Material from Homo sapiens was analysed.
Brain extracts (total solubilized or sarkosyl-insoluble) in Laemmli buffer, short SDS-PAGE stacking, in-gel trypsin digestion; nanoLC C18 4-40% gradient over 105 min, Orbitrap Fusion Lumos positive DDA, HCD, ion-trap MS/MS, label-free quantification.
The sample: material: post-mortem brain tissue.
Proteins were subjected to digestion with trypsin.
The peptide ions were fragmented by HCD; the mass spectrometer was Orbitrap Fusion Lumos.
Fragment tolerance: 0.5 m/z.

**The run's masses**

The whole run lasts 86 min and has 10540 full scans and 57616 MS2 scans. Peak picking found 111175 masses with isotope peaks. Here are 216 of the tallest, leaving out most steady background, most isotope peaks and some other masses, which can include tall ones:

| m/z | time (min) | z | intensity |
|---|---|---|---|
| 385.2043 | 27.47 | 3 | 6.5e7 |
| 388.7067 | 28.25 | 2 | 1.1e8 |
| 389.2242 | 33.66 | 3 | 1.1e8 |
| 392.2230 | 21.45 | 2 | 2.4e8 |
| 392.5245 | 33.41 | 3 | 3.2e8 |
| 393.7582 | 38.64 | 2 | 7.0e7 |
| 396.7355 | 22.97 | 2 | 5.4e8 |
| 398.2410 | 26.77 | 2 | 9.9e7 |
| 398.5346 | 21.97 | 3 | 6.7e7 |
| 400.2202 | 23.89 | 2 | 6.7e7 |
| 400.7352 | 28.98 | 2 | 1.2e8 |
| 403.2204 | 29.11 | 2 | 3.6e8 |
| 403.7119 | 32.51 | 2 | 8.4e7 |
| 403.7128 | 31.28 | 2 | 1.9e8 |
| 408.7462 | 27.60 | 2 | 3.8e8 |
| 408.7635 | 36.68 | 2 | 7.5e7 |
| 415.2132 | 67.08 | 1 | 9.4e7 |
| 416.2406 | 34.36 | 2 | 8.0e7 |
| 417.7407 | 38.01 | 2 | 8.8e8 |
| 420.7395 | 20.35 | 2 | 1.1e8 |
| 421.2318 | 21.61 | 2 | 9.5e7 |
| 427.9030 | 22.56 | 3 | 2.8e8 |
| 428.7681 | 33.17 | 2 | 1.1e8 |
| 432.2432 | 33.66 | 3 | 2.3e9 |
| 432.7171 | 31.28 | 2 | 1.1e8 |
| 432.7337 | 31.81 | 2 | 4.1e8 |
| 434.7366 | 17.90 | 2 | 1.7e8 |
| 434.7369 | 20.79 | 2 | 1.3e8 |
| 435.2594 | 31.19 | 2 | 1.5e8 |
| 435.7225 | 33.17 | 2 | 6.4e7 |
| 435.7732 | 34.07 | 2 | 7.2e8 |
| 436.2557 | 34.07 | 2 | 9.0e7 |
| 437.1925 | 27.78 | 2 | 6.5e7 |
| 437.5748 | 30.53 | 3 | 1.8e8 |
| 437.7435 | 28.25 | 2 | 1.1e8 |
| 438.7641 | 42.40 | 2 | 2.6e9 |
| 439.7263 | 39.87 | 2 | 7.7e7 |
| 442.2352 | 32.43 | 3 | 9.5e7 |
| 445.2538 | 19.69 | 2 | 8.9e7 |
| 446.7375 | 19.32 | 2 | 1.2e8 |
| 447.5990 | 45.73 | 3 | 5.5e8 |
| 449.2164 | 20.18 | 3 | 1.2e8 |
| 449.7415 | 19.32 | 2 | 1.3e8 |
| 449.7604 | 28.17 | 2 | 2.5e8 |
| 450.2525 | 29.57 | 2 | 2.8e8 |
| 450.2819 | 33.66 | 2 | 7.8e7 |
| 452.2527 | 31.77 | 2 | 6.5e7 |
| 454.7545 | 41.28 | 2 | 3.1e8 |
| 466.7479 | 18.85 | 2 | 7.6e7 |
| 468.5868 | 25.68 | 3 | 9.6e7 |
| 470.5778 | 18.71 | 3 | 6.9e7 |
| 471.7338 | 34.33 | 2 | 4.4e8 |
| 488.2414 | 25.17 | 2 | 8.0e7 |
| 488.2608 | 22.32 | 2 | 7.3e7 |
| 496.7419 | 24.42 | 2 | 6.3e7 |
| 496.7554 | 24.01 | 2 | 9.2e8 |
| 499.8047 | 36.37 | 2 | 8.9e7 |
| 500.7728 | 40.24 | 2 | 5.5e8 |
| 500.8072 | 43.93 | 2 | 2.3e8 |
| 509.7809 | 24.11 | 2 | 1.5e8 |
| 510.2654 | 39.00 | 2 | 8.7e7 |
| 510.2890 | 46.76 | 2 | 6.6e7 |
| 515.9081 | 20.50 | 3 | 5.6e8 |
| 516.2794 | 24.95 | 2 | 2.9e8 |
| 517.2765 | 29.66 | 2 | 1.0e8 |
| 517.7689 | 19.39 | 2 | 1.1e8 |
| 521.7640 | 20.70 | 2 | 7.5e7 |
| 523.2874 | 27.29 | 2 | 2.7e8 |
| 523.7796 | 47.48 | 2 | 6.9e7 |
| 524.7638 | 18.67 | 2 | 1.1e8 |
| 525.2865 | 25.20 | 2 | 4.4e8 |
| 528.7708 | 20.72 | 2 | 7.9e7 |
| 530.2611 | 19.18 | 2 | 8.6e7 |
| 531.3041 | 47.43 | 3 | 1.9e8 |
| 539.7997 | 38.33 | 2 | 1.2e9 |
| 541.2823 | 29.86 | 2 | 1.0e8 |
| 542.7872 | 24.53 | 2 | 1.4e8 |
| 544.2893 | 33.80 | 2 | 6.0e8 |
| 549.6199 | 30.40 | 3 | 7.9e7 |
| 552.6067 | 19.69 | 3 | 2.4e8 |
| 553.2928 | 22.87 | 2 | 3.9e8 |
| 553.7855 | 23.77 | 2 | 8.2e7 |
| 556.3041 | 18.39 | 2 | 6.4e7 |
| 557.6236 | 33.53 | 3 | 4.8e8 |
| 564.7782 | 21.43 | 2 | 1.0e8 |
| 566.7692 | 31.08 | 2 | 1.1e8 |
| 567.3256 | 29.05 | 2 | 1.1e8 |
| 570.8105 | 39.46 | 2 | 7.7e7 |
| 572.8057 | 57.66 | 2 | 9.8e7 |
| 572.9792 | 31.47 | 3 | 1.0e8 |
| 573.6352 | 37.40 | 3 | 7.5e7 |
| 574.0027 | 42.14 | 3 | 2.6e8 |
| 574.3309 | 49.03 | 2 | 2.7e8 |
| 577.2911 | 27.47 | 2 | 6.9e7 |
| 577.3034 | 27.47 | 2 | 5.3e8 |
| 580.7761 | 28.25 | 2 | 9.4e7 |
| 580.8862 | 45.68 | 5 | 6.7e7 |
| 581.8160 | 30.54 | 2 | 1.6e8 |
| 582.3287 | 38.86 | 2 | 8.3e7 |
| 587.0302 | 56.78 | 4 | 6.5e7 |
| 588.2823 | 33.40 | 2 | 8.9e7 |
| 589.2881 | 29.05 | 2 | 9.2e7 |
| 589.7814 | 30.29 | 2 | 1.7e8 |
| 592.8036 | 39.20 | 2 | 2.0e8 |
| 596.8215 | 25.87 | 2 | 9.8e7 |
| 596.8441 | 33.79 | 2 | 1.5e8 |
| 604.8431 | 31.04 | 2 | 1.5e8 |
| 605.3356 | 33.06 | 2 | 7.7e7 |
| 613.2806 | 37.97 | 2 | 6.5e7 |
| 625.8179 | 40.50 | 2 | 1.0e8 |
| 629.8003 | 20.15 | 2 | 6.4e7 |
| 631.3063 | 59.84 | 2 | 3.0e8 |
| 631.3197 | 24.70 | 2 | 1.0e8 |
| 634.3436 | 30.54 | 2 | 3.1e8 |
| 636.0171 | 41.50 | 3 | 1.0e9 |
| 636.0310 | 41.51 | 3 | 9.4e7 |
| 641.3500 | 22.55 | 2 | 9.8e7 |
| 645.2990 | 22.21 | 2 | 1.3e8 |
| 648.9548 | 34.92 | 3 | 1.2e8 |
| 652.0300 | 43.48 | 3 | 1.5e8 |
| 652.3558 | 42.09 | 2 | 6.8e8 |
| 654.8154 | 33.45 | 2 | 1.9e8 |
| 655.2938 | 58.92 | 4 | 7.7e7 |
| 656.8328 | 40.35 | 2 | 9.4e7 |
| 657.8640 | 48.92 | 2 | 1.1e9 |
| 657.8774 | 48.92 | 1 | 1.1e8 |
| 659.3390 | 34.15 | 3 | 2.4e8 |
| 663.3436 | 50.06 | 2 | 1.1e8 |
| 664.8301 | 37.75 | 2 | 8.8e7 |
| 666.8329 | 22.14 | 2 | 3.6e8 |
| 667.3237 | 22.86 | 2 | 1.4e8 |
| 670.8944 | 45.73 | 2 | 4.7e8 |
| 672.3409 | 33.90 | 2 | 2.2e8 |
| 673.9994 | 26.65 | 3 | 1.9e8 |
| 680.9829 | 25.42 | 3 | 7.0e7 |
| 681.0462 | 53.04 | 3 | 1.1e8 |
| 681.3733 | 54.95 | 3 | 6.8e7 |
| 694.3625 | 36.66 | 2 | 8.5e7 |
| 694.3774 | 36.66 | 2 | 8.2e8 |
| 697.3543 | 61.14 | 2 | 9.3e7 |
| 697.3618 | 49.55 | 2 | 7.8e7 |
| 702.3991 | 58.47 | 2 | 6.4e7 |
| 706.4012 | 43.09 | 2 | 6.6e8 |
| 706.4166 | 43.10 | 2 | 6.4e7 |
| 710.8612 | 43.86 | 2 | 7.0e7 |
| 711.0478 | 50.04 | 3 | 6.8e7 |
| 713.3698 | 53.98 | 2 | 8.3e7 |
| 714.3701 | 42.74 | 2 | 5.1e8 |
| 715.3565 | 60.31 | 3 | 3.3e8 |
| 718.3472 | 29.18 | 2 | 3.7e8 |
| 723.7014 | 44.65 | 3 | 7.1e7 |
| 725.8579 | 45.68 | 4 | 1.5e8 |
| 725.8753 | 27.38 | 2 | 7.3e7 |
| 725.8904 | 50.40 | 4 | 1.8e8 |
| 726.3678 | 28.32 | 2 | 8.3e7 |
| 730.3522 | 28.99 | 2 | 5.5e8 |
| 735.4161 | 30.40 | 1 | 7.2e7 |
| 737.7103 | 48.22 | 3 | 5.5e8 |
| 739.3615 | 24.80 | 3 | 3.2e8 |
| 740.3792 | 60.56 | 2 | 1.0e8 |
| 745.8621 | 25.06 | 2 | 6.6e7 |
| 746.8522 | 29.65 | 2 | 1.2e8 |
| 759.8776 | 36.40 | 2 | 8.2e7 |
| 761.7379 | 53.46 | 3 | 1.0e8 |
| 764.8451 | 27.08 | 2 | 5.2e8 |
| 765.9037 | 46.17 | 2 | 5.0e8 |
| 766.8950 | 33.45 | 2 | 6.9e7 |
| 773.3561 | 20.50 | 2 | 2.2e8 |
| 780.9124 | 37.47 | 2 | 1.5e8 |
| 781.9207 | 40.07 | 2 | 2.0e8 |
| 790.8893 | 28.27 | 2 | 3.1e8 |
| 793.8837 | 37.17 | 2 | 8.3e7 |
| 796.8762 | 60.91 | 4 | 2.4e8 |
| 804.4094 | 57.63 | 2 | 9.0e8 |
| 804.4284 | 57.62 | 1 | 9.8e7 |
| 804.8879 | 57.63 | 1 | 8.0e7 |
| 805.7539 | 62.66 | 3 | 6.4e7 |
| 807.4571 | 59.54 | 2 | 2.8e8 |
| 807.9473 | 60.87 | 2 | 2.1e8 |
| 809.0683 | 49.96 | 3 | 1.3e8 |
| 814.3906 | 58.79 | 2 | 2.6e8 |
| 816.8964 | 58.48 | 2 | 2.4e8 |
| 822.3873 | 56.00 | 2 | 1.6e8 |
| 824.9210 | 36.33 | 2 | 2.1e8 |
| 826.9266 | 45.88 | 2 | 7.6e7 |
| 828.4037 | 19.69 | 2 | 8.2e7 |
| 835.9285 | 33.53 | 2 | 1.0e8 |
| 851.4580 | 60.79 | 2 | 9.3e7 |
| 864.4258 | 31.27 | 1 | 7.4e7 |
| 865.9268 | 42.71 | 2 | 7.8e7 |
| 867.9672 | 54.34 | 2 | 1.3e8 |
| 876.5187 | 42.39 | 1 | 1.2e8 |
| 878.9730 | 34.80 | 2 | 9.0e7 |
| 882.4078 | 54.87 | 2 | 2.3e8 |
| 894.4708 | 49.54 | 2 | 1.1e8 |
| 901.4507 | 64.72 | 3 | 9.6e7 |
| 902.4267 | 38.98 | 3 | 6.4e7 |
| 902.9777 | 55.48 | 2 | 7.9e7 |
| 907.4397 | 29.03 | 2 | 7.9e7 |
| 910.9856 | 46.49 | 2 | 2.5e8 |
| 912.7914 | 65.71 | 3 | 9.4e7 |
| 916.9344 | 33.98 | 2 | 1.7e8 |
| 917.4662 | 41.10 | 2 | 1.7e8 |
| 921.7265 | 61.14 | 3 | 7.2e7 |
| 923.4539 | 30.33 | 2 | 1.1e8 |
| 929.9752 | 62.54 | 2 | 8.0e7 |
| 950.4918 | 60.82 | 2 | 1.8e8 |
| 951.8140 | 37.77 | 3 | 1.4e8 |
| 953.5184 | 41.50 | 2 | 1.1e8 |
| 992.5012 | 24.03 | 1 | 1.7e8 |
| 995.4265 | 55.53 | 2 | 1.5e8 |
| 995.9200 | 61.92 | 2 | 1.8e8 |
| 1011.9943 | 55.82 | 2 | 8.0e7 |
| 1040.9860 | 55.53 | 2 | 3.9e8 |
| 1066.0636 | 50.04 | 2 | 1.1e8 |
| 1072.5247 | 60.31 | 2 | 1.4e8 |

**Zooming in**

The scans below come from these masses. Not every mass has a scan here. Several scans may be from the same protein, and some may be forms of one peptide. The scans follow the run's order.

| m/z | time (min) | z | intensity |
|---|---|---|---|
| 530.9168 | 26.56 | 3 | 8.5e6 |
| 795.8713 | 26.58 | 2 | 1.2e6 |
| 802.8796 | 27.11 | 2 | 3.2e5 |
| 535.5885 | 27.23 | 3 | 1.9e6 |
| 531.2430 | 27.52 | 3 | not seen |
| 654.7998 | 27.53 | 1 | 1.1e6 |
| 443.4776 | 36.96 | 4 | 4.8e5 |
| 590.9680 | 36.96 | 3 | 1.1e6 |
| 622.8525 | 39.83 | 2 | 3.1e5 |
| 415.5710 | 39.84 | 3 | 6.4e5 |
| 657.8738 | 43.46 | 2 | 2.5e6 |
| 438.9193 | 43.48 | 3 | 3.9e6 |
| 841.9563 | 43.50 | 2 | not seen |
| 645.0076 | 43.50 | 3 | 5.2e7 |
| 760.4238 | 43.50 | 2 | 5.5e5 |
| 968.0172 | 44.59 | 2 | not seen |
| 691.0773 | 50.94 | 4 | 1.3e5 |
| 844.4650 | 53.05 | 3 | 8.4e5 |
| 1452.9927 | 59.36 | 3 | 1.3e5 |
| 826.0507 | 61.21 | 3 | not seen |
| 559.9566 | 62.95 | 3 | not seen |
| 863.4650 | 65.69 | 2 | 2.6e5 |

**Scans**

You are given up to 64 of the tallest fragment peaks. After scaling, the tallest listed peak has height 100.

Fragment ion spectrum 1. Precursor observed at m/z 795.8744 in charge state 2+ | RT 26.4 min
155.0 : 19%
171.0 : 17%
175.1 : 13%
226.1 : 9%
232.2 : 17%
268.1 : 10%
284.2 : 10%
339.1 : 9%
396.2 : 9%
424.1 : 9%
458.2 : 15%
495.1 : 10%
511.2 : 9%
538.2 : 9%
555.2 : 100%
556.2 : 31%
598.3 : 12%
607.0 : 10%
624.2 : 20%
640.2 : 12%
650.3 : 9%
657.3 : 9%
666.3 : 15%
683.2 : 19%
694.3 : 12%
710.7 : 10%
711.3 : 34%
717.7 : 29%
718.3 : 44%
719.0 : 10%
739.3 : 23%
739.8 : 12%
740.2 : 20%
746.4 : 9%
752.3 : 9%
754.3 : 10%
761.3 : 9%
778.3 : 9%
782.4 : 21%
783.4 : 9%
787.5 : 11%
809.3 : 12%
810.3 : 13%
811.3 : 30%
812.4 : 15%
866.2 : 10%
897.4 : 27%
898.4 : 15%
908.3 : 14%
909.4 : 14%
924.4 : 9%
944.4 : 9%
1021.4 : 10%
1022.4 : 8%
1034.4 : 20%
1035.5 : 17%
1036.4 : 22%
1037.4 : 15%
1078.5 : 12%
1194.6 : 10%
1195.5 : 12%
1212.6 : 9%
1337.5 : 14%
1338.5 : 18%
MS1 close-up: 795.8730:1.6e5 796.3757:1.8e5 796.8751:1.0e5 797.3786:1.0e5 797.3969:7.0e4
Top hit: IGPEC(+57.02)HDVQPPEGR - 0.99
Protein: Pleckstrin homology domain-containing family B member 1 (PLEKHB1, Q9UF11)
Fragment annotation: 555.2 -> y5; 711.3 -> y12 2+; 556.2 -> y5 isotope; 897.4 -> y8; 739.3 -> y13 2+; 1036.4 -> b9; 782.4 -> y7; 1034.4 -> y9; 683.2 -> y6; 171.0 -> b2; 232.2 -> y2; 1037.4 -> b9 isotope; 666.3 -> a6 or y6-NH3; 898.4 -> y8 isotope; 458.2 -> y4; 908.3 -> b8; 175.1 -> y1; 694.3 -> b6; 809.3 -> b7; 1194.6 -> y10; 268.1 -> b3; 538.2 -> y5-NH3; 783.4 -> y7 isotope

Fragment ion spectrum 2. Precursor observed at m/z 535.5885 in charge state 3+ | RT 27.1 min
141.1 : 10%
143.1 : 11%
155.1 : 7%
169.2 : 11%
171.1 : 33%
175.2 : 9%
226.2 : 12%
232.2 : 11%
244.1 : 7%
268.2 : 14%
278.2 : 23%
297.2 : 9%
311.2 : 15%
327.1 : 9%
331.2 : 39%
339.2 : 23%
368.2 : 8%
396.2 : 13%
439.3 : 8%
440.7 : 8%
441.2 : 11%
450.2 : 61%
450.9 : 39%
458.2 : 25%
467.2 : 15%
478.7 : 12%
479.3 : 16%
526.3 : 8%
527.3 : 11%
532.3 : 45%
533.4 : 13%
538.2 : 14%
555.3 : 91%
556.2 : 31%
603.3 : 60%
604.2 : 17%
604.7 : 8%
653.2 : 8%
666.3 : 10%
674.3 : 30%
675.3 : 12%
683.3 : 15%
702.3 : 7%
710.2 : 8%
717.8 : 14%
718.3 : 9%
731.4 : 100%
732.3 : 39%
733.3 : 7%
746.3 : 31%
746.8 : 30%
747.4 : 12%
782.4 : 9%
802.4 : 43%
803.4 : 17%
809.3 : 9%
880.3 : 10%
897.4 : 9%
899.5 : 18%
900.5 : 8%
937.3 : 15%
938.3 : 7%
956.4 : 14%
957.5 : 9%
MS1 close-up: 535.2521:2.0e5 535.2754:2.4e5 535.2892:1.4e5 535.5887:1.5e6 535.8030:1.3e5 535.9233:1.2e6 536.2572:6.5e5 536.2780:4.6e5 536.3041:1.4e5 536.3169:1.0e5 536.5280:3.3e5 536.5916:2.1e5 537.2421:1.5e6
Against scan 1, the neutral mass is about 14.01 Da heavier. The peaks in common include scan 1's b3, y1, y2, y4, y5, y6, y7 and y8. Moved by the same mass, divided by the ion's charge: that scan's y13 2+ to 746.3.
Top hit: IGPEC(+71.04)HDVQPPEGR - 0.70 or anything else - 0.30
Protein: Pleckstrin homology domain-containing family B member 1 (PLEKHB1, Q9UF11), if the peptide is right
Fragment annotation: 555.3 -> y5; 171.1 -> b2; 746.3 -> y13 2+; 556.2 -> y5 isotope; 458.2 -> y4; 278.2 -> y5 2+; 683.3 -> y6; 538.2 -> y5-NH3; 717.8 -> y12 2+; 268.2 -> b3; 143.1 -> a2; 232.2 -> y2; 666.3 -> y6-NH3; 897.4 -> y8; 175.2 -> y1; 782.4 -> y7; 604.7 -> y10 2+

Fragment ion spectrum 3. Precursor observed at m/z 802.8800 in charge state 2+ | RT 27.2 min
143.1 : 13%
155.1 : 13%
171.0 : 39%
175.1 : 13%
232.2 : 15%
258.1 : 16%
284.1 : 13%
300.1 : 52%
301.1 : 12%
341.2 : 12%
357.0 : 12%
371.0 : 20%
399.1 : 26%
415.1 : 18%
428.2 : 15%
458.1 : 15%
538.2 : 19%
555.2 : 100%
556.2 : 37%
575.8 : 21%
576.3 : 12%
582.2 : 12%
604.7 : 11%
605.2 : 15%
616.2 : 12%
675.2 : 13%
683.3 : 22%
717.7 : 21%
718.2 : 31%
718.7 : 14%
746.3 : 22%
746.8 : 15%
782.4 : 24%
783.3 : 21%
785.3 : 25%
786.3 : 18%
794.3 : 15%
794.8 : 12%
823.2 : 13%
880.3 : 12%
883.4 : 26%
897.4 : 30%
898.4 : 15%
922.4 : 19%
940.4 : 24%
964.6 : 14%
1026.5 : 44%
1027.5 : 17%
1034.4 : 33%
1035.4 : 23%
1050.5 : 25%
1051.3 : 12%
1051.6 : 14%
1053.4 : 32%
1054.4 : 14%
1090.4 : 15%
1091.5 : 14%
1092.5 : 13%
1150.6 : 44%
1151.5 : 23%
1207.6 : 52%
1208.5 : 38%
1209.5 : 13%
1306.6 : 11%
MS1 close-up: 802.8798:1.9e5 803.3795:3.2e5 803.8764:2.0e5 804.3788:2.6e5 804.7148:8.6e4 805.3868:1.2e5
Compared with scan 1, this peptide measures about 14.01 Da heavier. The peaks in common include that scan's y1, y2, y4, y5, y6, y7, y8 and y9. Moved by the same mass, divided by the ion's charge: scan 1's b7 to 823.2, b8 to 922.4, b9 to 1050.5, y10 to 1208.5, y12 2+ to 718.2.
Top hit: IGPEC(+71.04)HDVQPPEGR - 0.90
Protein: Pleckstrin homology domain-containing family B member 1 (PLEKHB1, Q9UF11)
Fragment annotation: 555.2 -> y5; 171.0 -> b2; 1208.5 -> y10; 556.2 -> y5 isotope; 1034.4 -> y9; 718.2 -> y12 2+; 897.4 -> y8; 1050.5 -> b9; 782.4 -> y7; 1035.4 -> y9 isotope; 746.3 -> y13 2+; 683.3 -> y6; 922.4 -> b8; 538.2 -> y5-NH3; 458.1 -> y4; 232.2 -> y2; 898.4 -> y8 isotope; 1209.5 -> y10 isotope; 143.1 -> a2; 823.2 -> b7; 175.1 -> y1; 604.7 -> y10 2+

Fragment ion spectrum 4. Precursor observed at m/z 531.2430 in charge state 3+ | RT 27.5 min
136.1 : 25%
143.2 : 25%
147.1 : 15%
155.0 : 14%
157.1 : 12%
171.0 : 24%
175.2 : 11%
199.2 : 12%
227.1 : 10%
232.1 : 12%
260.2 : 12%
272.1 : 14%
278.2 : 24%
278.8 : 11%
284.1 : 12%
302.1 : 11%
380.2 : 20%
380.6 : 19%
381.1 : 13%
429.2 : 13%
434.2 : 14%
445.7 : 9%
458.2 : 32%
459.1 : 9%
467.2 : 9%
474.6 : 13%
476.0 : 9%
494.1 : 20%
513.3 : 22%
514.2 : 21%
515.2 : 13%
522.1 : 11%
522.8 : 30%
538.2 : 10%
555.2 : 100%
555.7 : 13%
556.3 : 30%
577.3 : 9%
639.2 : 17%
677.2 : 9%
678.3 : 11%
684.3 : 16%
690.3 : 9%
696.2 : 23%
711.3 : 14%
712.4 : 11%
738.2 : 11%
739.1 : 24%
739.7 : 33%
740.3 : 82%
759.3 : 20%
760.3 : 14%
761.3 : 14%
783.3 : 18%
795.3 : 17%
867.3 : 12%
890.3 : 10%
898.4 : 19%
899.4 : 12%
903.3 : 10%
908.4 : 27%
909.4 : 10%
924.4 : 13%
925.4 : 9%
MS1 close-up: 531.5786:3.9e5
Relative to scan 1, this peptide measures about 0.97 Da heavier. The peaks in common include scan 1's b2, b8, y1, y2, y4, y5, y12 2+ and y13 2+.
Top hit: IGPEC(+57.02)HDVQ(+0.98)PPEGR - 0.99
Protein: Pleckstrin homology domain-containing family B member 1 (PLEKHB1, Q9UF11)
Fragment annotation: 555.2 -> y5; 739.7 -> y13 2+; 458.2 -> y4; 908.4 -> b8; 171.0 -> b2; 898.4 -> y8; 783.3 -> y7; 684.3 -> y6; 711.3 -> y12 2+; 232.1 -> y2; 899.4 -> y8 isotope; 175.2 -> y1; 909.4 -> b8 isotope; 890.3 -> b8-H2O; 459.1 -> y4 isotope

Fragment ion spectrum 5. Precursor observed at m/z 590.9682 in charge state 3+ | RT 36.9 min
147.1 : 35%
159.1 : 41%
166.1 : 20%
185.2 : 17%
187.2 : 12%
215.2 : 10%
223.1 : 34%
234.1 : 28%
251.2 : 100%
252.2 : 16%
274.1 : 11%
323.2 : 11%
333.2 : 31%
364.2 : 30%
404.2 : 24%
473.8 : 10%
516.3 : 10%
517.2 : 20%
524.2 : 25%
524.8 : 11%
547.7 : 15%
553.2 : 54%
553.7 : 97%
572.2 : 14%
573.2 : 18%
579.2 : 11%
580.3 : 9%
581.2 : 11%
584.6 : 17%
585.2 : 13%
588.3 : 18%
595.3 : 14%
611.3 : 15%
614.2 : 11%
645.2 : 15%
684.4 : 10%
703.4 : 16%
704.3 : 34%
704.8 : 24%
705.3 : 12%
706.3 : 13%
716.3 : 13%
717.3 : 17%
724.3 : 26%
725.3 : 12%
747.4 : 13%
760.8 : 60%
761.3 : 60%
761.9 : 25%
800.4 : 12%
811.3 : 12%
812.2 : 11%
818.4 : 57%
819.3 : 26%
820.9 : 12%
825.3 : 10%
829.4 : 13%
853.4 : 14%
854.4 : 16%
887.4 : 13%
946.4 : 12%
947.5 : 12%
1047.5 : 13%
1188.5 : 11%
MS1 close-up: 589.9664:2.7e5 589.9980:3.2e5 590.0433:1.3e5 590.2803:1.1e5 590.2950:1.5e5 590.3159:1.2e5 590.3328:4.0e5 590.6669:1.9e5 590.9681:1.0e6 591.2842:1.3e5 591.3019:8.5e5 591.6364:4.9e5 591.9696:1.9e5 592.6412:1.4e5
Top hit: LHLC(+57.02)AETKDDALAWK - 0.99
Protein: Pleckstrin homology domain-containing family B member 1 (PLEKHB1, Q9UF11)
Fragment annotation: 251.2 -> b2; 761.3 -> y13 2+; 818.4 -> y7; 553.2 -> y14 3+; 159.1 -> Imm-W; 147.1 -> y1; 223.1 -> a2; 704.3 -> y12 2+; 333.2 -> y2; 364.2 -> b3; 724.3 -> b6; 819.3 -> y7 isotope; 404.2 -> y3; 517.2 -> y4; 588.3 -> y5; 703.4 -> y6; 595.3 -> b5; 829.4 -> y14 2+; 585.2 -> prec-H2O 3+; 706.3 -> b6-H2O; 1047.5 -> y9; 800.4 -> y7-H2O; 725.3 -> b6 isotope; 946.4 -> y8; 524.8 -> y9 2+; 684.4 -> b12 2+; 825.3 -> b7; 473.8 -> y8 2+

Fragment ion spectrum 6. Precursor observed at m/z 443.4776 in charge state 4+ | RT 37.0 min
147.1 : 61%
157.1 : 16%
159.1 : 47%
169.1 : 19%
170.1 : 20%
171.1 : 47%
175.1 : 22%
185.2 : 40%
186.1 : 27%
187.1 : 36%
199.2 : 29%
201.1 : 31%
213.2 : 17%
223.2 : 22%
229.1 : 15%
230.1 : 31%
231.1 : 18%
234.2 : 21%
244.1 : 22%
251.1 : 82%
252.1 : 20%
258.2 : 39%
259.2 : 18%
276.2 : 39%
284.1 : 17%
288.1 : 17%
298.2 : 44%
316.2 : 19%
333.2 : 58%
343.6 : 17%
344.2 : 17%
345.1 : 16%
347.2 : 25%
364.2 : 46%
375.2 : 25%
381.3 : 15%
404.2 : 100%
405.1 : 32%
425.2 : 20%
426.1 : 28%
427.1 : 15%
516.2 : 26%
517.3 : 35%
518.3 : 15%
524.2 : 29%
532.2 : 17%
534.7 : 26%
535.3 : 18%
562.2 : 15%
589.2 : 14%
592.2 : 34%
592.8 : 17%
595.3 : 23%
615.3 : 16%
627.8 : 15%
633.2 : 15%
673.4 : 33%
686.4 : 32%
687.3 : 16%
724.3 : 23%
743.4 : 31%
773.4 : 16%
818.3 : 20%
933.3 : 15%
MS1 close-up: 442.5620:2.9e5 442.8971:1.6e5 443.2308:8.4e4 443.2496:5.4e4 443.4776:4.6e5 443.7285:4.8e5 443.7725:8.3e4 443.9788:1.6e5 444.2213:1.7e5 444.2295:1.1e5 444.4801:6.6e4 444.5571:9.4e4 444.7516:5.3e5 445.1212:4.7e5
Same neutral mass as scan 5, at another charge and at about the same time. Recurring here: scan 5's b3, b5, b6, y1, y2, y3, y4 and y7.
Top hit: LHLC(+57.02)AETKDDALAWK - 0.99
Protein: Pleckstrin homology domain-containing family B member 1 (PLEKHB1, Q9UF11)
Fragment annotation: 404.2 -> y3; 251.1 -> b2; 147.1 -> y1; 333.2 -> y2; 159.1 -> Imm-W; 364.2 -> b3; 298.2 -> b5 2+; 517.3 -> y4; 592.2 -> b10 2+; 405.1 -> y3 isotope; 524.2 -> b4; 534.7 -> b9 2+; 724.3 -> b6; 595.3 -> b5; 223.2 -> a2; 818.3 -> y7; 316.2 -> y2-NH3 or y8 3+; 518.3 -> y4 isotope; 627.8 -> b11 2+

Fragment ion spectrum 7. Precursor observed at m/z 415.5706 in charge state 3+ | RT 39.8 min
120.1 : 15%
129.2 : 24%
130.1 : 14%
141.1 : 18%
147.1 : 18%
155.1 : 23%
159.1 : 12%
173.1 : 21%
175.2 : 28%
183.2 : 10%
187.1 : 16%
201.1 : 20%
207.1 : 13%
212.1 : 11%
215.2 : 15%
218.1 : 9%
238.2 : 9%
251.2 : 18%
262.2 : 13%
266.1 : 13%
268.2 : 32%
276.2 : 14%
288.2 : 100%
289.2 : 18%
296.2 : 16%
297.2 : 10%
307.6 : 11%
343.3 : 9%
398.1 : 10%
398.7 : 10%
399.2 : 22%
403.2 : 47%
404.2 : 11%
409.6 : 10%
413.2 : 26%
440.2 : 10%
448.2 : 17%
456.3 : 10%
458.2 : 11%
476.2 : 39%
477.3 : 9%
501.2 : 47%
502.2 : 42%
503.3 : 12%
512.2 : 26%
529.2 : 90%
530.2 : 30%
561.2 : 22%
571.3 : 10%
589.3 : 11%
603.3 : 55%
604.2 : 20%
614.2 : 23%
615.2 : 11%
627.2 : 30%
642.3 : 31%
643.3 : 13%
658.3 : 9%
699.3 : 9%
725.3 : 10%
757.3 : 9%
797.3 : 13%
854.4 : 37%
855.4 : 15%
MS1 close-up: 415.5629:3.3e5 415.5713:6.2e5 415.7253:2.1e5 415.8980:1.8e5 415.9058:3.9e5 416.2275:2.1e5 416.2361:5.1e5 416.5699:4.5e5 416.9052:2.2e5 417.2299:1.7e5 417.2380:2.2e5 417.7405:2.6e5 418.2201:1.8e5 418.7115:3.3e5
Top hit: SRDGLLTVN(+0.98)LR - 0.98
Protein: Pleckstrin homology domain-containing family B member 1 (PLEKHB1, Q9UF11)
Fragment annotation: 288.2 -> y2; 529.2 -> b5; 603.3 -> y5; 403.2 -> y3; 501.2 -> y9 2+; 502.2 -> y4; 642.3 -> b6; 530.2 -> b5 isotope; 175.2 -> y1; 604.2 -> y5 isotope; 643.3 -> b6 isotope; 503.3 -> y4 isotope; 404.2 -> y3 isotope; 398.1 -> b4-H2O; 409.6 -> prec-H2O 3+; 725.3 -> b7-H2O

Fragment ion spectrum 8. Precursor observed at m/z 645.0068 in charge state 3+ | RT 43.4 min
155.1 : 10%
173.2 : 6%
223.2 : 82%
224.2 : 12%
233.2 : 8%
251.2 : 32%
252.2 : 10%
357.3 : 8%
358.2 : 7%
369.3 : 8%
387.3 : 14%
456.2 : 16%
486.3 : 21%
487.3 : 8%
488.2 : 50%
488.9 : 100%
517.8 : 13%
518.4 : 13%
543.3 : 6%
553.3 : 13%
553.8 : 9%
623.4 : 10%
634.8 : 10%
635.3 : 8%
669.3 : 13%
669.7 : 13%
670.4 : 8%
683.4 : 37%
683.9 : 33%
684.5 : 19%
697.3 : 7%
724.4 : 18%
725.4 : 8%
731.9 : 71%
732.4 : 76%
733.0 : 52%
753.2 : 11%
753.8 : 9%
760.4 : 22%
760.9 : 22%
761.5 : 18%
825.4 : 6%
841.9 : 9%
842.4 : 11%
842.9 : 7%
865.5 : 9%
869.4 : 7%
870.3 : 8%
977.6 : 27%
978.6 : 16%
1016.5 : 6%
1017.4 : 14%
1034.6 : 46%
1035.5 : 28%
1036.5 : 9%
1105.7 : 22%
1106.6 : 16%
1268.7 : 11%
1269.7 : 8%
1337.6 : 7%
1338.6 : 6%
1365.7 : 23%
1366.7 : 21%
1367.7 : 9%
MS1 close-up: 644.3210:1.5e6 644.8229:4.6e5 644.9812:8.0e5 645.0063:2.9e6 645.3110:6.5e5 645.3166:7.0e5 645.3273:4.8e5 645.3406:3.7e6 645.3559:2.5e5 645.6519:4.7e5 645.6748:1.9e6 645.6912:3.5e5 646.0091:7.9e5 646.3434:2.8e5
Top hit: SYYGPPYAGPGVTHVIVR - 0.99
Protein: Pleckstrin homology domain-containing family B member 1 (PLEKHB1, Q9UF11)
Fragment annotation: 223.2 -> a2; 732.4 -> y14 2+; 488.2 -> y14 3+; 1034.6 -> y10; 683.4 -> y13 2+; 251.2 -> b2; 1035.5 -> y10 isotope; 977.6 -> y9; 1365.7 -> y13; 760.9 -> y15 2+; 1105.7 -> y11; 486.3 -> y4; 1366.7 -> y13 isotope; 724.4 -> y6; 1106.6 -> y11 isotope; 978.6 -> y9 isotope; 456.2 -> y13 3+; 387.3 -> y3; 517.8 -> y10 2+; 553.3 -> y11 2+; 1268.7 -> y12; 842.4 -> y16 2+; 623.4 -> y5; 634.8 -> y12 2+; 1269.7 -> y12 isotope; 369.3 -> y3-H2O or y11 3+; 725.4 -> y6 isotope; 487.3 -> y4 isotope; 233.2 -> b2-H2O

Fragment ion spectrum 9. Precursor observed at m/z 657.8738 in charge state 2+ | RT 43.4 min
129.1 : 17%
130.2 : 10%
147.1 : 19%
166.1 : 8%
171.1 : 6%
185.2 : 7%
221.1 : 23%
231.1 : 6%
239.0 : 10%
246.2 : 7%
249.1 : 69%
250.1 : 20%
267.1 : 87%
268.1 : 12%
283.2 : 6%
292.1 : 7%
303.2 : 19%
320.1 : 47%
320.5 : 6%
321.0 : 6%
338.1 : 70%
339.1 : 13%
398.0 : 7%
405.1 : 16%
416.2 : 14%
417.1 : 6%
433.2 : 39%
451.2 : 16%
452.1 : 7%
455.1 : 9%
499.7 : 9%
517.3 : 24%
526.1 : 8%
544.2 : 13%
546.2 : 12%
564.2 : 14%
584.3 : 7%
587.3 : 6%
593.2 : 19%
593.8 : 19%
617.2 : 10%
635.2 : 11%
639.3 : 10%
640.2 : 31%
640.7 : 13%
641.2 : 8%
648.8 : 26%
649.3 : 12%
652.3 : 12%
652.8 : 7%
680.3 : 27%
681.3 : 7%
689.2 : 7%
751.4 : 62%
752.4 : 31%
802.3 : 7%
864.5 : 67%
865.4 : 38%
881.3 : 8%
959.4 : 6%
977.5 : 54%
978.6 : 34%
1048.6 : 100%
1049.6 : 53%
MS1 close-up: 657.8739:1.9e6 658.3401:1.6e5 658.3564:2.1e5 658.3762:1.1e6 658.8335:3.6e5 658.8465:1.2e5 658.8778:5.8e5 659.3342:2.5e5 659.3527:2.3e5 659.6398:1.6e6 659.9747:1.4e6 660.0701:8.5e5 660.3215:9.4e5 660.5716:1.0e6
Top hit: EHALLAYTLGVK - 0.99
Protein: Elongation factor 1-alpha 1 (EEF1A1, P68104) (or a close relative)
Fragment annotation: 1048.6 -> y10; 267.1 -> b2; 338.1 -> b3; 249.1 -> b2-H2O; 864.5 -> y8; 751.4 -> y7; 977.5 -> y9; 1049.6 -> y10 isotope; 320.1 -> b3-H2O; 433.2 -> b4-H2O; 865.4 -> y8 isotope; 978.6 -> y9 isotope; 752.4 -> y7 isotope; 680.3 -> y6; 648.8 -> prec-H2O 2+; 517.3 -> y5; 303.2 -> y3; 147.1 -> y1; 593.2 -> y11 2+; 129.1 -> y1-H2O; 451.2 -> b4; 416.2 -> y4; 564.2 -> b5; 546.2 -> b5-H2O; 635.2 -> b6; 617.2 -> b6-H2O; 239.0 -> a2; 881.3 -> b8-H2O; 681.3 -> y6 isotope; 246.2 -> y2; 584.3 -> y11-H2O 2+; 959.4 -> y9-H2O

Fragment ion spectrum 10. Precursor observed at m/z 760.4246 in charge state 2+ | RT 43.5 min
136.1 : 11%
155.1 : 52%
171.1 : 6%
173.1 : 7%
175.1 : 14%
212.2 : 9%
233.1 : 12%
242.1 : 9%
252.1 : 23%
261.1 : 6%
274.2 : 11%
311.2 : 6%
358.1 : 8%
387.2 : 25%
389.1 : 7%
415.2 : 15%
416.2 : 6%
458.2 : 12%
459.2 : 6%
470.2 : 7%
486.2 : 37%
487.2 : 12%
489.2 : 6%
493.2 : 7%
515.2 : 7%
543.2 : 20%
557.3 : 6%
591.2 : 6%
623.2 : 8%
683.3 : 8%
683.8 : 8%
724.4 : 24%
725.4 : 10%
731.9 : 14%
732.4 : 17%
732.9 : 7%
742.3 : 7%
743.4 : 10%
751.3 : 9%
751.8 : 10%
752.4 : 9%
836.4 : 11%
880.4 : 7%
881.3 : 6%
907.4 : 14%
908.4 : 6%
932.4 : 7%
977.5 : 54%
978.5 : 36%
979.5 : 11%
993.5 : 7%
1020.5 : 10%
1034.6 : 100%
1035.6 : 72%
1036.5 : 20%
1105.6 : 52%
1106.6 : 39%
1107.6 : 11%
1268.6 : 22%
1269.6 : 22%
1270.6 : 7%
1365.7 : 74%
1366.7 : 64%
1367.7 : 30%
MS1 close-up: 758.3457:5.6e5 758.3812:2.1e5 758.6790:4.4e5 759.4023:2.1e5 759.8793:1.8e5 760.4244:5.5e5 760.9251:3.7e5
Against scan 8, this peptide measures about 413.16 Da lighter. The two peak together, so the shorter may have broken off the longer in the ion source. Shared peaks include scan 8's y6, y9, y10, y11, y12, y13, y13 2+ and y14 2+.
Top hit: GPPYAGPGVTHVIVR - 0.99
Protein: Pleckstrin homology domain-containing family B member 1 (PLEKHB1, Q9UF11)
Fragment annotation: 1034.6 -> y10; 1365.7 -> y13; 1035.6 -> y10 isotope; 1366.7 -> y13 isotope; 977.5 -> y9; 1105.6 -> y11; 155.1 -> b2; 1106.6 -> y11 isotope; 486.2 -> b5 or y4; 978.5 -> y9 isotope; 387.2 -> y3; 724.4 -> y6; 252.1 -> b3; 1269.6 -> y12 isotope; 1268.6 -> y12; 543.2 -> b6; 732.4 -> y14 2+; 415.2 -> b4; 175.1 -> y1; 458.2 -> a5; 136.1 -> Imm-Y; 274.2 -> y2; 725.4 -> y6 isotope; 751.3 -> prec-H2O 2+; 683.8 -> y13 2+; 515.2 -> a6; 489.2 -> y9 2+

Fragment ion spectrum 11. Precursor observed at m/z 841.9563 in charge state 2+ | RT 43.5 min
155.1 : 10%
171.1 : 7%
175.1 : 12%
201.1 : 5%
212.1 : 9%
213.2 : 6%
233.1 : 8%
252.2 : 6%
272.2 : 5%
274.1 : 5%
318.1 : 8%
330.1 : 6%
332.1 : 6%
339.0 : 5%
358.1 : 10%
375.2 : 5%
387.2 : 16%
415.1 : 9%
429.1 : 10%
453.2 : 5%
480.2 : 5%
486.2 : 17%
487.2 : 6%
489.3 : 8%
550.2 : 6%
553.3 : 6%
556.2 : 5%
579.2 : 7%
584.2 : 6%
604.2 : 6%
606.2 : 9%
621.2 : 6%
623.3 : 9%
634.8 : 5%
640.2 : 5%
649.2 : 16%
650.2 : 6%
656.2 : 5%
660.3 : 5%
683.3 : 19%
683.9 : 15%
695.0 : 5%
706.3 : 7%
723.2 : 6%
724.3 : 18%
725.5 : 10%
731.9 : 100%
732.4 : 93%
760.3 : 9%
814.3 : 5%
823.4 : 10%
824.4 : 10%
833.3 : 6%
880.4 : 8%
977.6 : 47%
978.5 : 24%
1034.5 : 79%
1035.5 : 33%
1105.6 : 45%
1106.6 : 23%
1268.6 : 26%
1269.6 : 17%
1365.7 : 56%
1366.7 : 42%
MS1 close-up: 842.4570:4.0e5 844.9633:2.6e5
Relative to scan 10, the neutral mass is about 163.06 Da heavier. The peaks in common include that scan's y3, y6, y9, y9 2+, y10, y11, y12 and y13. Shifted by that mass: that scan's b2 to 318.1 (b3 here), b3 to 415.1 (b4 here), b6 to 706.3 (b7 here).
Top hit: YGPPYAGPGVTHVIVR - 0.99
Protein: Pleckstrin homology domain-containing family B member 1 (PLEKHB1, Q9UF11)
Fragment annotation: 731.9 -> y14 2+; 1034.5 -> y10; 1365.7 -> y13; 977.6 -> y9; 1105.6 -> y11; 1366.7 -> y13 isotope; 1035.5 -> y10 isotope; 1268.6 -> y12; 978.5 -> y9 isotope; 1106.6 -> y11 isotope; 683.3 -> y13 2+; 724.3 -> y6; 486.2 -> y4; 1269.6 -> y12 isotope; 387.2 -> y3; 649.2 -> b6; 175.1 -> y1; 823.4 -> y7; 725.5 -> y6 isotope; 623.3 -> y5; 415.1 -> b4; 760.3 -> y15 2+; 606.2 -> y5-NH3; 489.3 -> y9 2+; 318.1 -> b3; 880.4 -> y8; 706.3 -> b7; 487.2 -> y4 isotope; 550.2 -> a5; 650.2 -> b6 isotope; 553.3 -> y11 2+; 621.2 -> a6; 274.1 -> y2; 634.8 -> y12 2+

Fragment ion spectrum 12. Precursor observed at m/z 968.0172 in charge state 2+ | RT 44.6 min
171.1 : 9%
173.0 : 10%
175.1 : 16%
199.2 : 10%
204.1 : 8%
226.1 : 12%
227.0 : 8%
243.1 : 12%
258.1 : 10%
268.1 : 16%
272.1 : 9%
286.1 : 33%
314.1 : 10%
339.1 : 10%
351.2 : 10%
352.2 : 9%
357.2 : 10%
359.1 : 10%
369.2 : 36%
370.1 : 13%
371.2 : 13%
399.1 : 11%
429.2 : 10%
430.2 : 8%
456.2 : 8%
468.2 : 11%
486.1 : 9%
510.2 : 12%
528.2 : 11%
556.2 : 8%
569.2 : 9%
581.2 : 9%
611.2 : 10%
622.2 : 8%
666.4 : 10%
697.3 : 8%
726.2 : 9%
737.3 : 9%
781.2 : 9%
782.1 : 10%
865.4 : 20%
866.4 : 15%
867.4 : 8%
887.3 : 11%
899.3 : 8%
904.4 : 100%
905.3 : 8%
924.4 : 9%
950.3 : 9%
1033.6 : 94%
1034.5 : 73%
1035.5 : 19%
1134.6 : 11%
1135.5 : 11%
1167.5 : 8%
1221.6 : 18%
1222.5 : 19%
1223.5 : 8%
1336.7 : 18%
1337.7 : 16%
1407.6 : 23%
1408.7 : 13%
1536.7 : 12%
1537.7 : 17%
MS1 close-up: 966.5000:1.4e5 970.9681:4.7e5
Top hit: TALLEAN(+0.98)STPAPAGATVPPR - 0.90
Protein: Pleckstrin homology domain-containing family B member 1 (PLEKHB1, Q9UF11)
Fragment annotation: 1033.6 -> y11; 1034.5 -> y11 isotope; 369.2 -> y3; 286.1 -> b3; 1407.6 -> y15; 865.4 -> y9; 1336.7 -> y14; 1221.6 -> y13; 1337.7 -> y14 isotope; 175.1 -> y1; 268.1 -> b3-H2O; 370.1 -> y3 isotope; 1408.7 -> y15 isotope; 510.2 -> b5-H2O; 1536.7 -> y16; 528.2 -> b5; 1134.6 -> y12; 399.1 -> b4; 468.2 -> y4; 351.2 -> y3-H2O; 611.2 -> y13 2+; 173.0 -> b2; 258.1 -> a3; 569.2 -> y5; 272.1 -> y2; 1167.5 -> b12; 697.3 -> y7 or b7-NH3

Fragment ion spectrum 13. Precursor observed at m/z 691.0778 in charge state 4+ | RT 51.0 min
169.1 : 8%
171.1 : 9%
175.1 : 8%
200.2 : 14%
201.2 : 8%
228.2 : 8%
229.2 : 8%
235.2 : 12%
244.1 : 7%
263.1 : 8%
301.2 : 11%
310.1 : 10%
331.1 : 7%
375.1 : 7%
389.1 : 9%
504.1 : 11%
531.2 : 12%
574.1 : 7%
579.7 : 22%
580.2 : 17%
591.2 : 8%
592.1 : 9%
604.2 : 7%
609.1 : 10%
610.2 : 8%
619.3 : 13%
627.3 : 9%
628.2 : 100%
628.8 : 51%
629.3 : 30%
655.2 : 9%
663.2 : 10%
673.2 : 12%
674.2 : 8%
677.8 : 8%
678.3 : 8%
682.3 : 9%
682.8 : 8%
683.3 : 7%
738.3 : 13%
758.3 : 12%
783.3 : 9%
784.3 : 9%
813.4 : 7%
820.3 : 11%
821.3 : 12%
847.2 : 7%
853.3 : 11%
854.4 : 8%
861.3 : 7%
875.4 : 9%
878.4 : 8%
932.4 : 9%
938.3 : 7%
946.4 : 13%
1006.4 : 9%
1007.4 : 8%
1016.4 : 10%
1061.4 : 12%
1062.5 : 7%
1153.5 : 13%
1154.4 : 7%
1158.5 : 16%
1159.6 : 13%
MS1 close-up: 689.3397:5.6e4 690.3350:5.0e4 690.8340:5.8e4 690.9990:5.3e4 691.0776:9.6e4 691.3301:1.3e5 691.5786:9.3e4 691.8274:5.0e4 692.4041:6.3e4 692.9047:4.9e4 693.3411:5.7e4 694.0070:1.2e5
Top hit: VYSPYQDYYEVVPPN(+0.98)AHEATYVR - 0.40 or anything else - 0.60
Protein: Pleckstrin homology domain-containing family B member 1 (PLEKHB1, Q9UF11), if the peptide is right
Fragment annotation: 628.2 -> y11 2+; 579.7 -> y10 2+; 1158.5 -> y10; 619.3 -> y11-H2O 2+; 738.3 -> y6 or b6; 1159.6 -> y10 isotope; 946.4 -> y8; 1061.4 -> y9; 531.2 -> y9 2+; 853.3 -> b7; 1016.4 -> b8; 875.4 -> y7; 677.8 -> y12 2+; 263.1 -> b2; 175.1 -> y1; 591.2 -> y5-H2O; 1062.5 -> y9 isotope

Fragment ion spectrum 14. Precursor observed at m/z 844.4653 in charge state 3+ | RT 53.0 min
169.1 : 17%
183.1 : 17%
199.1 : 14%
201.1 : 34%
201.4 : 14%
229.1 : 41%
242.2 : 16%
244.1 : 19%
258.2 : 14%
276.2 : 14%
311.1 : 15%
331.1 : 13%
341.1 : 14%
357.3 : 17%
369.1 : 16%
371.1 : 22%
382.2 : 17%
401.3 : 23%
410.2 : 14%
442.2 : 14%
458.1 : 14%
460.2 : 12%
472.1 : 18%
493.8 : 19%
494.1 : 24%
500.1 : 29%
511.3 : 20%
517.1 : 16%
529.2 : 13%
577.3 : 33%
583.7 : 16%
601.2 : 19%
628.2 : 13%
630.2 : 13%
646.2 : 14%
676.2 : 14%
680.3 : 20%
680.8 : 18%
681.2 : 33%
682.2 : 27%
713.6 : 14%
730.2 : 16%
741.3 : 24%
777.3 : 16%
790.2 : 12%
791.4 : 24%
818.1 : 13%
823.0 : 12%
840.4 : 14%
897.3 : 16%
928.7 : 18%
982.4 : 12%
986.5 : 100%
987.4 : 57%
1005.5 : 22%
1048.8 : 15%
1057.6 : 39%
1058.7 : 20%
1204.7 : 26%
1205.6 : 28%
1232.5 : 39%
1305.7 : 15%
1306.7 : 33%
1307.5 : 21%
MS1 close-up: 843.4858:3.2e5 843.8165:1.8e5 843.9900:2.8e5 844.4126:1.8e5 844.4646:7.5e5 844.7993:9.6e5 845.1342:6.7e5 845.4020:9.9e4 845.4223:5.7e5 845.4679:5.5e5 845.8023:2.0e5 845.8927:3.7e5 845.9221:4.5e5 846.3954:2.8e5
Top hit: VETGVLKP(+15.99)GMVVTFAPVNVTTEVK - 0.30 or VETGVLKPGM(+15.99)VVTFAPVNVTTEVK - 0.05 or anything else - 0.65
The fragments leave the site open.
Protein: Elongation factor 1-alpha 1 (EEF1A1, P68104) (or a close relative), if the peptide is right
Fragment annotation (best match): 986.5 -> y9; 987.4 -> y9 isotope; 229.1 -> b2; 1057.6 -> y10; 201.1 -> a2; 577.3 -> y5; 1204.7 -> y11; 1058.7 -> y10 isotope; 493.8 -> y9 2+; 928.7 -> b18 2+; 357.3 -> y3-H2O; 369.1 -> b4-H2O; 1305.7 -> y12; 840.4 -> b8; 818.1 -> y15 2+

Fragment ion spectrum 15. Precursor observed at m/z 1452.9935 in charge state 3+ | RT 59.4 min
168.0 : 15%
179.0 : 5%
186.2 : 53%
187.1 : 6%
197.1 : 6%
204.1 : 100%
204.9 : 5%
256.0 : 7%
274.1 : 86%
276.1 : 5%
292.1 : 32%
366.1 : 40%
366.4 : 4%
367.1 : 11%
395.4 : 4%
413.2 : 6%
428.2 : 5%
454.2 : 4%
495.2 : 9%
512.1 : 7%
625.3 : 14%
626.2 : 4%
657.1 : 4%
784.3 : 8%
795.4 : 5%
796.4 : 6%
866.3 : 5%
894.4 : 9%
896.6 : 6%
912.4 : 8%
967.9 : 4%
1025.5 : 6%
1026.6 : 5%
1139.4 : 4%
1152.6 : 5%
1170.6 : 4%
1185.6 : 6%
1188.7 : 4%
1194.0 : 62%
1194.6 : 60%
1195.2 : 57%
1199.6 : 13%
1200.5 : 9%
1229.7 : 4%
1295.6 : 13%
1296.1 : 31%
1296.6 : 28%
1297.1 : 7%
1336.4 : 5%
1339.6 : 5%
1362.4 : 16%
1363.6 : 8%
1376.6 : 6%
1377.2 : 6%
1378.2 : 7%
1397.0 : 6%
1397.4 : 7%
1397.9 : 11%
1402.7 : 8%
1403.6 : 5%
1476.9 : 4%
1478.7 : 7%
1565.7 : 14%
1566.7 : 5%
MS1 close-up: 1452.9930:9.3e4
Top hit: no peptide assigned

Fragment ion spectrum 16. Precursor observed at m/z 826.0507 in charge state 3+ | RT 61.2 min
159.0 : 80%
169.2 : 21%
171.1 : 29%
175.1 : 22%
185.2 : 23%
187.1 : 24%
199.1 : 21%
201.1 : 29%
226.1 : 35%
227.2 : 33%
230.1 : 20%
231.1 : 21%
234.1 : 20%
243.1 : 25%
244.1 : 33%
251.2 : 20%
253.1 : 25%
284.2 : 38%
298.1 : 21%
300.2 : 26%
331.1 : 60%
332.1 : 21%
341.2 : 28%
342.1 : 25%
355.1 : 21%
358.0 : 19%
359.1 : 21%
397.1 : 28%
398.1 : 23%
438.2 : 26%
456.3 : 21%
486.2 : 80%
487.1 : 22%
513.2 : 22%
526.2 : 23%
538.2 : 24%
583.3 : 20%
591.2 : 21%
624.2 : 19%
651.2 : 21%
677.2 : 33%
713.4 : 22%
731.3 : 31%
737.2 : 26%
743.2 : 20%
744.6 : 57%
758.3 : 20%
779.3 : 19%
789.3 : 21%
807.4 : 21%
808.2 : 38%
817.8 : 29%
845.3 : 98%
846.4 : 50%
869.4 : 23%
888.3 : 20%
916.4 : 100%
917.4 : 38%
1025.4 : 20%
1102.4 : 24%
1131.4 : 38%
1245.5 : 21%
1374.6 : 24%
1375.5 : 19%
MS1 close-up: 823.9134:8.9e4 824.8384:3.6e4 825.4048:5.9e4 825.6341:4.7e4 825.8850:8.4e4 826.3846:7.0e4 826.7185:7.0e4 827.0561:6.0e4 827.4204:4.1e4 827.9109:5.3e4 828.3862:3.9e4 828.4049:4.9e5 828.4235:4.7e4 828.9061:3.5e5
Top hit: APGAPDPAPGGWGWGWAGGGGWAGGAR - 0.90
Protein: Hyaluronan and proteoglycan link protein 4 (HAPLN4, Q86UW8)
Fragment annotation: 916.4 -> y11; 845.3 -> y10; 159.0 -> Imm-W; 846.4 -> y10 isotope; 917.4 -> y11 isotope; 1131.4 -> b13; 226.1 -> b3; 677.2 -> b8; 731.3 -> y8; 1102.4 -> y12; 1374.6 -> b15; 175.1 -> y1; 807.4 -> b17-H2O 2+; 169.2 -> b2; 888.3 -> b11; 1375.5 -> b15 isotope

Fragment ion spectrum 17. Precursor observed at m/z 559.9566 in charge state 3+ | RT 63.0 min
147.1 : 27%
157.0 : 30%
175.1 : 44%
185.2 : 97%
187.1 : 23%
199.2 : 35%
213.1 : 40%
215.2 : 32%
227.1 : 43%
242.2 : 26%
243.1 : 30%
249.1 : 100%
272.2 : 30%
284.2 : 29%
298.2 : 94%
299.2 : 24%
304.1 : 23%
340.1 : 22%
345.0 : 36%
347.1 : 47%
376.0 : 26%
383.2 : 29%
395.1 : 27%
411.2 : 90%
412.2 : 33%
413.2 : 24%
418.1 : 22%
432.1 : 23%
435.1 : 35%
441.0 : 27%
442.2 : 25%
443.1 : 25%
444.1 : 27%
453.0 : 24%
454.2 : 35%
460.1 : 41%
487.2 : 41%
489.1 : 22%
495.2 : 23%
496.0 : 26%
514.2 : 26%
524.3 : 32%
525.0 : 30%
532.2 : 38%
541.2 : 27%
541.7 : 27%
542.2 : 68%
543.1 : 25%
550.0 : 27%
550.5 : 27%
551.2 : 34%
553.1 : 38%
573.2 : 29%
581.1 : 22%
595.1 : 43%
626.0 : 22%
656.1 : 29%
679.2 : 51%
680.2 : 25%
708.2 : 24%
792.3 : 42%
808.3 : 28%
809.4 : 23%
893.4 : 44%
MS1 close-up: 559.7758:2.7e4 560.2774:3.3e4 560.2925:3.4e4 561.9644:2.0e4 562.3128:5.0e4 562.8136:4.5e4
Top hit: VIPDC(+57.02)SLTLEDFLR - 0.99
Protein: PHD finger protein 24 (PHF24, Q9UPV7)
Fragment annotation: 185.2 -> a2; 679.2 -> y5; 175.1 -> y1; 893.4 -> y7; 792.3 -> y6; 213.1 -> b2; 435.1 -> y3; 680.2 -> y5 isotope; 340.1 -> y5 2+

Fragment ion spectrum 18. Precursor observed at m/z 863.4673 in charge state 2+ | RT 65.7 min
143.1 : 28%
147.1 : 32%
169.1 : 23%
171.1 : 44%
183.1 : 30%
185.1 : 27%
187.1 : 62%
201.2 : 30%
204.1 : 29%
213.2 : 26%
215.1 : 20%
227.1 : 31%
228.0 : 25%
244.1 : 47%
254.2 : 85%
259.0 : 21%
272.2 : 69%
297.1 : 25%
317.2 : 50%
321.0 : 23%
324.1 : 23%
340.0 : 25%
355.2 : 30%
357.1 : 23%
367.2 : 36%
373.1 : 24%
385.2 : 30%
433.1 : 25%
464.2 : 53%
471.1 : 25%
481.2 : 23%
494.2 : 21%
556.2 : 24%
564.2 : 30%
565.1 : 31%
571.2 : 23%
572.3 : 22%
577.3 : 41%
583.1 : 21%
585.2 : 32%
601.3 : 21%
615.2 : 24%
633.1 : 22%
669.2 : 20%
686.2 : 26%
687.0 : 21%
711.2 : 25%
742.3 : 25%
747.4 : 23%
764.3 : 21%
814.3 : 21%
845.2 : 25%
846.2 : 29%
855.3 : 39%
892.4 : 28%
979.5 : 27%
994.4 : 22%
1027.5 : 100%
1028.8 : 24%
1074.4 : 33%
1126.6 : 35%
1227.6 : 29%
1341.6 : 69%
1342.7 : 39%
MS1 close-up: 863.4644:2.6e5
Top hit: VATINTVGDFMLFLGK - 0.99
Protein: Choline transporter-like protein 1 (SLC44A1, Q8WWI5)
Fragment annotation: 1027.5 -> y9; 254.2 -> b3-H2O; 272.2 -> b3; 1341.6 -> y12; 187.1 -> y2-NH3; 464.2 -> y4; 317.2 -> y3; 244.1 -> a3; 171.1 -> b2; 577.3 -> y5; 855.3 -> y7; 1342.7 -> y12 isotope; 367.2 -> b4-H2O; 1126.6 -> y10; 147.1 -> y1; 385.2 -> b4; 204.1 -> y2; 1227.6 -> y11; 143.1 -> a2; 481.2 -> b5-H2O

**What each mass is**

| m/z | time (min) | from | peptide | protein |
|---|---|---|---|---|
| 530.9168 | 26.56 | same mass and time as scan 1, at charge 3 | IGPEC(+57.02)HDVQPPEGR | PLEKHB1 |
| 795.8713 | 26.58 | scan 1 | IGPEC(+57.02)HDVQPPEGR | PLEKHB1 |
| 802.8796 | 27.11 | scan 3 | IGPEC(+71.04)HDVQPPEGR | PLEKHB1 |
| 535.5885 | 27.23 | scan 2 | IGPEC(+71.04)HDVQPPEGR (uncertain) | PLEKHB1, if the peptide is right |
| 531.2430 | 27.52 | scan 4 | IGPEC(+57.02)HDVQ(+0.98)PPEGR | PLEKHB1 |
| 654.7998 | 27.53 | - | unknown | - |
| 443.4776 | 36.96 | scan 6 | LHLC(+57.02)AETKDDALAWK | PLEKHB1 |
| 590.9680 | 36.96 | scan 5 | LHLC(+57.02)AETKDDALAWK | PLEKHB1 |
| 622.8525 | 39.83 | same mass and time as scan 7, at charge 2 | SRDGLLTVN(+0.98)LR | PLEKHB1 |
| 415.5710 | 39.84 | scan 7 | SRDGLLTVN(+0.98)LR | PLEKHB1 |
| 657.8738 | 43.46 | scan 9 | EHALLAYTLGVK | EEF1A1 (or a close relative) |
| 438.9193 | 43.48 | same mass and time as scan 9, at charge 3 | EHALLAYTLGVK | EEF1A1 (or a close relative) |
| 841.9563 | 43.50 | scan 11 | YGPPYAGPGVTHVIVR | PLEKHB1 |
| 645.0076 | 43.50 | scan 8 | SYYGPPYAGPGVTHVIVR | PLEKHB1 |
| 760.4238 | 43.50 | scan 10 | GPPYAGPGVTHVIVR | PLEKHB1 |
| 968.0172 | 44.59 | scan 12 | TALLEAN(+0.98)STPAPAGATVPPR | PLEKHB1 |
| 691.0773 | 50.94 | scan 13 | VYSPYQDYYEVVPPN(+0.98)AHEATYVR (only a guess) | PLEKHB1, if the peptide is right |
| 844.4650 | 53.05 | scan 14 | VETGVLKP(+15.99)GMVVTFAPVNVTTEVK (only a guess) | EEF1A1 (or a close relative), if the peptide is right |
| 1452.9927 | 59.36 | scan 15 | unknown | - |
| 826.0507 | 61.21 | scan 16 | APGAPDPAPGGWGWGWAGGGGWAGGAR | HAPLN4 |
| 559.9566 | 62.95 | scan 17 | VIPDC(+57.02)SLTLEDFLR | PHF24 |
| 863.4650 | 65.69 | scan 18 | VATINTVGDFMLFLGK | SLC44A1 |

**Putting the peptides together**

- Scans 1, 3, 4, 5, 6, 7, 8, 10, 11 and 12: 7 peptides of Pleckstrin homology domain-containing family B member 1 (PLEKHB1, Q9UF11). These scans cover residues 77-101, 106-140 and 191-208 of its 243 residues. Scans 2 and 13 may belong here too.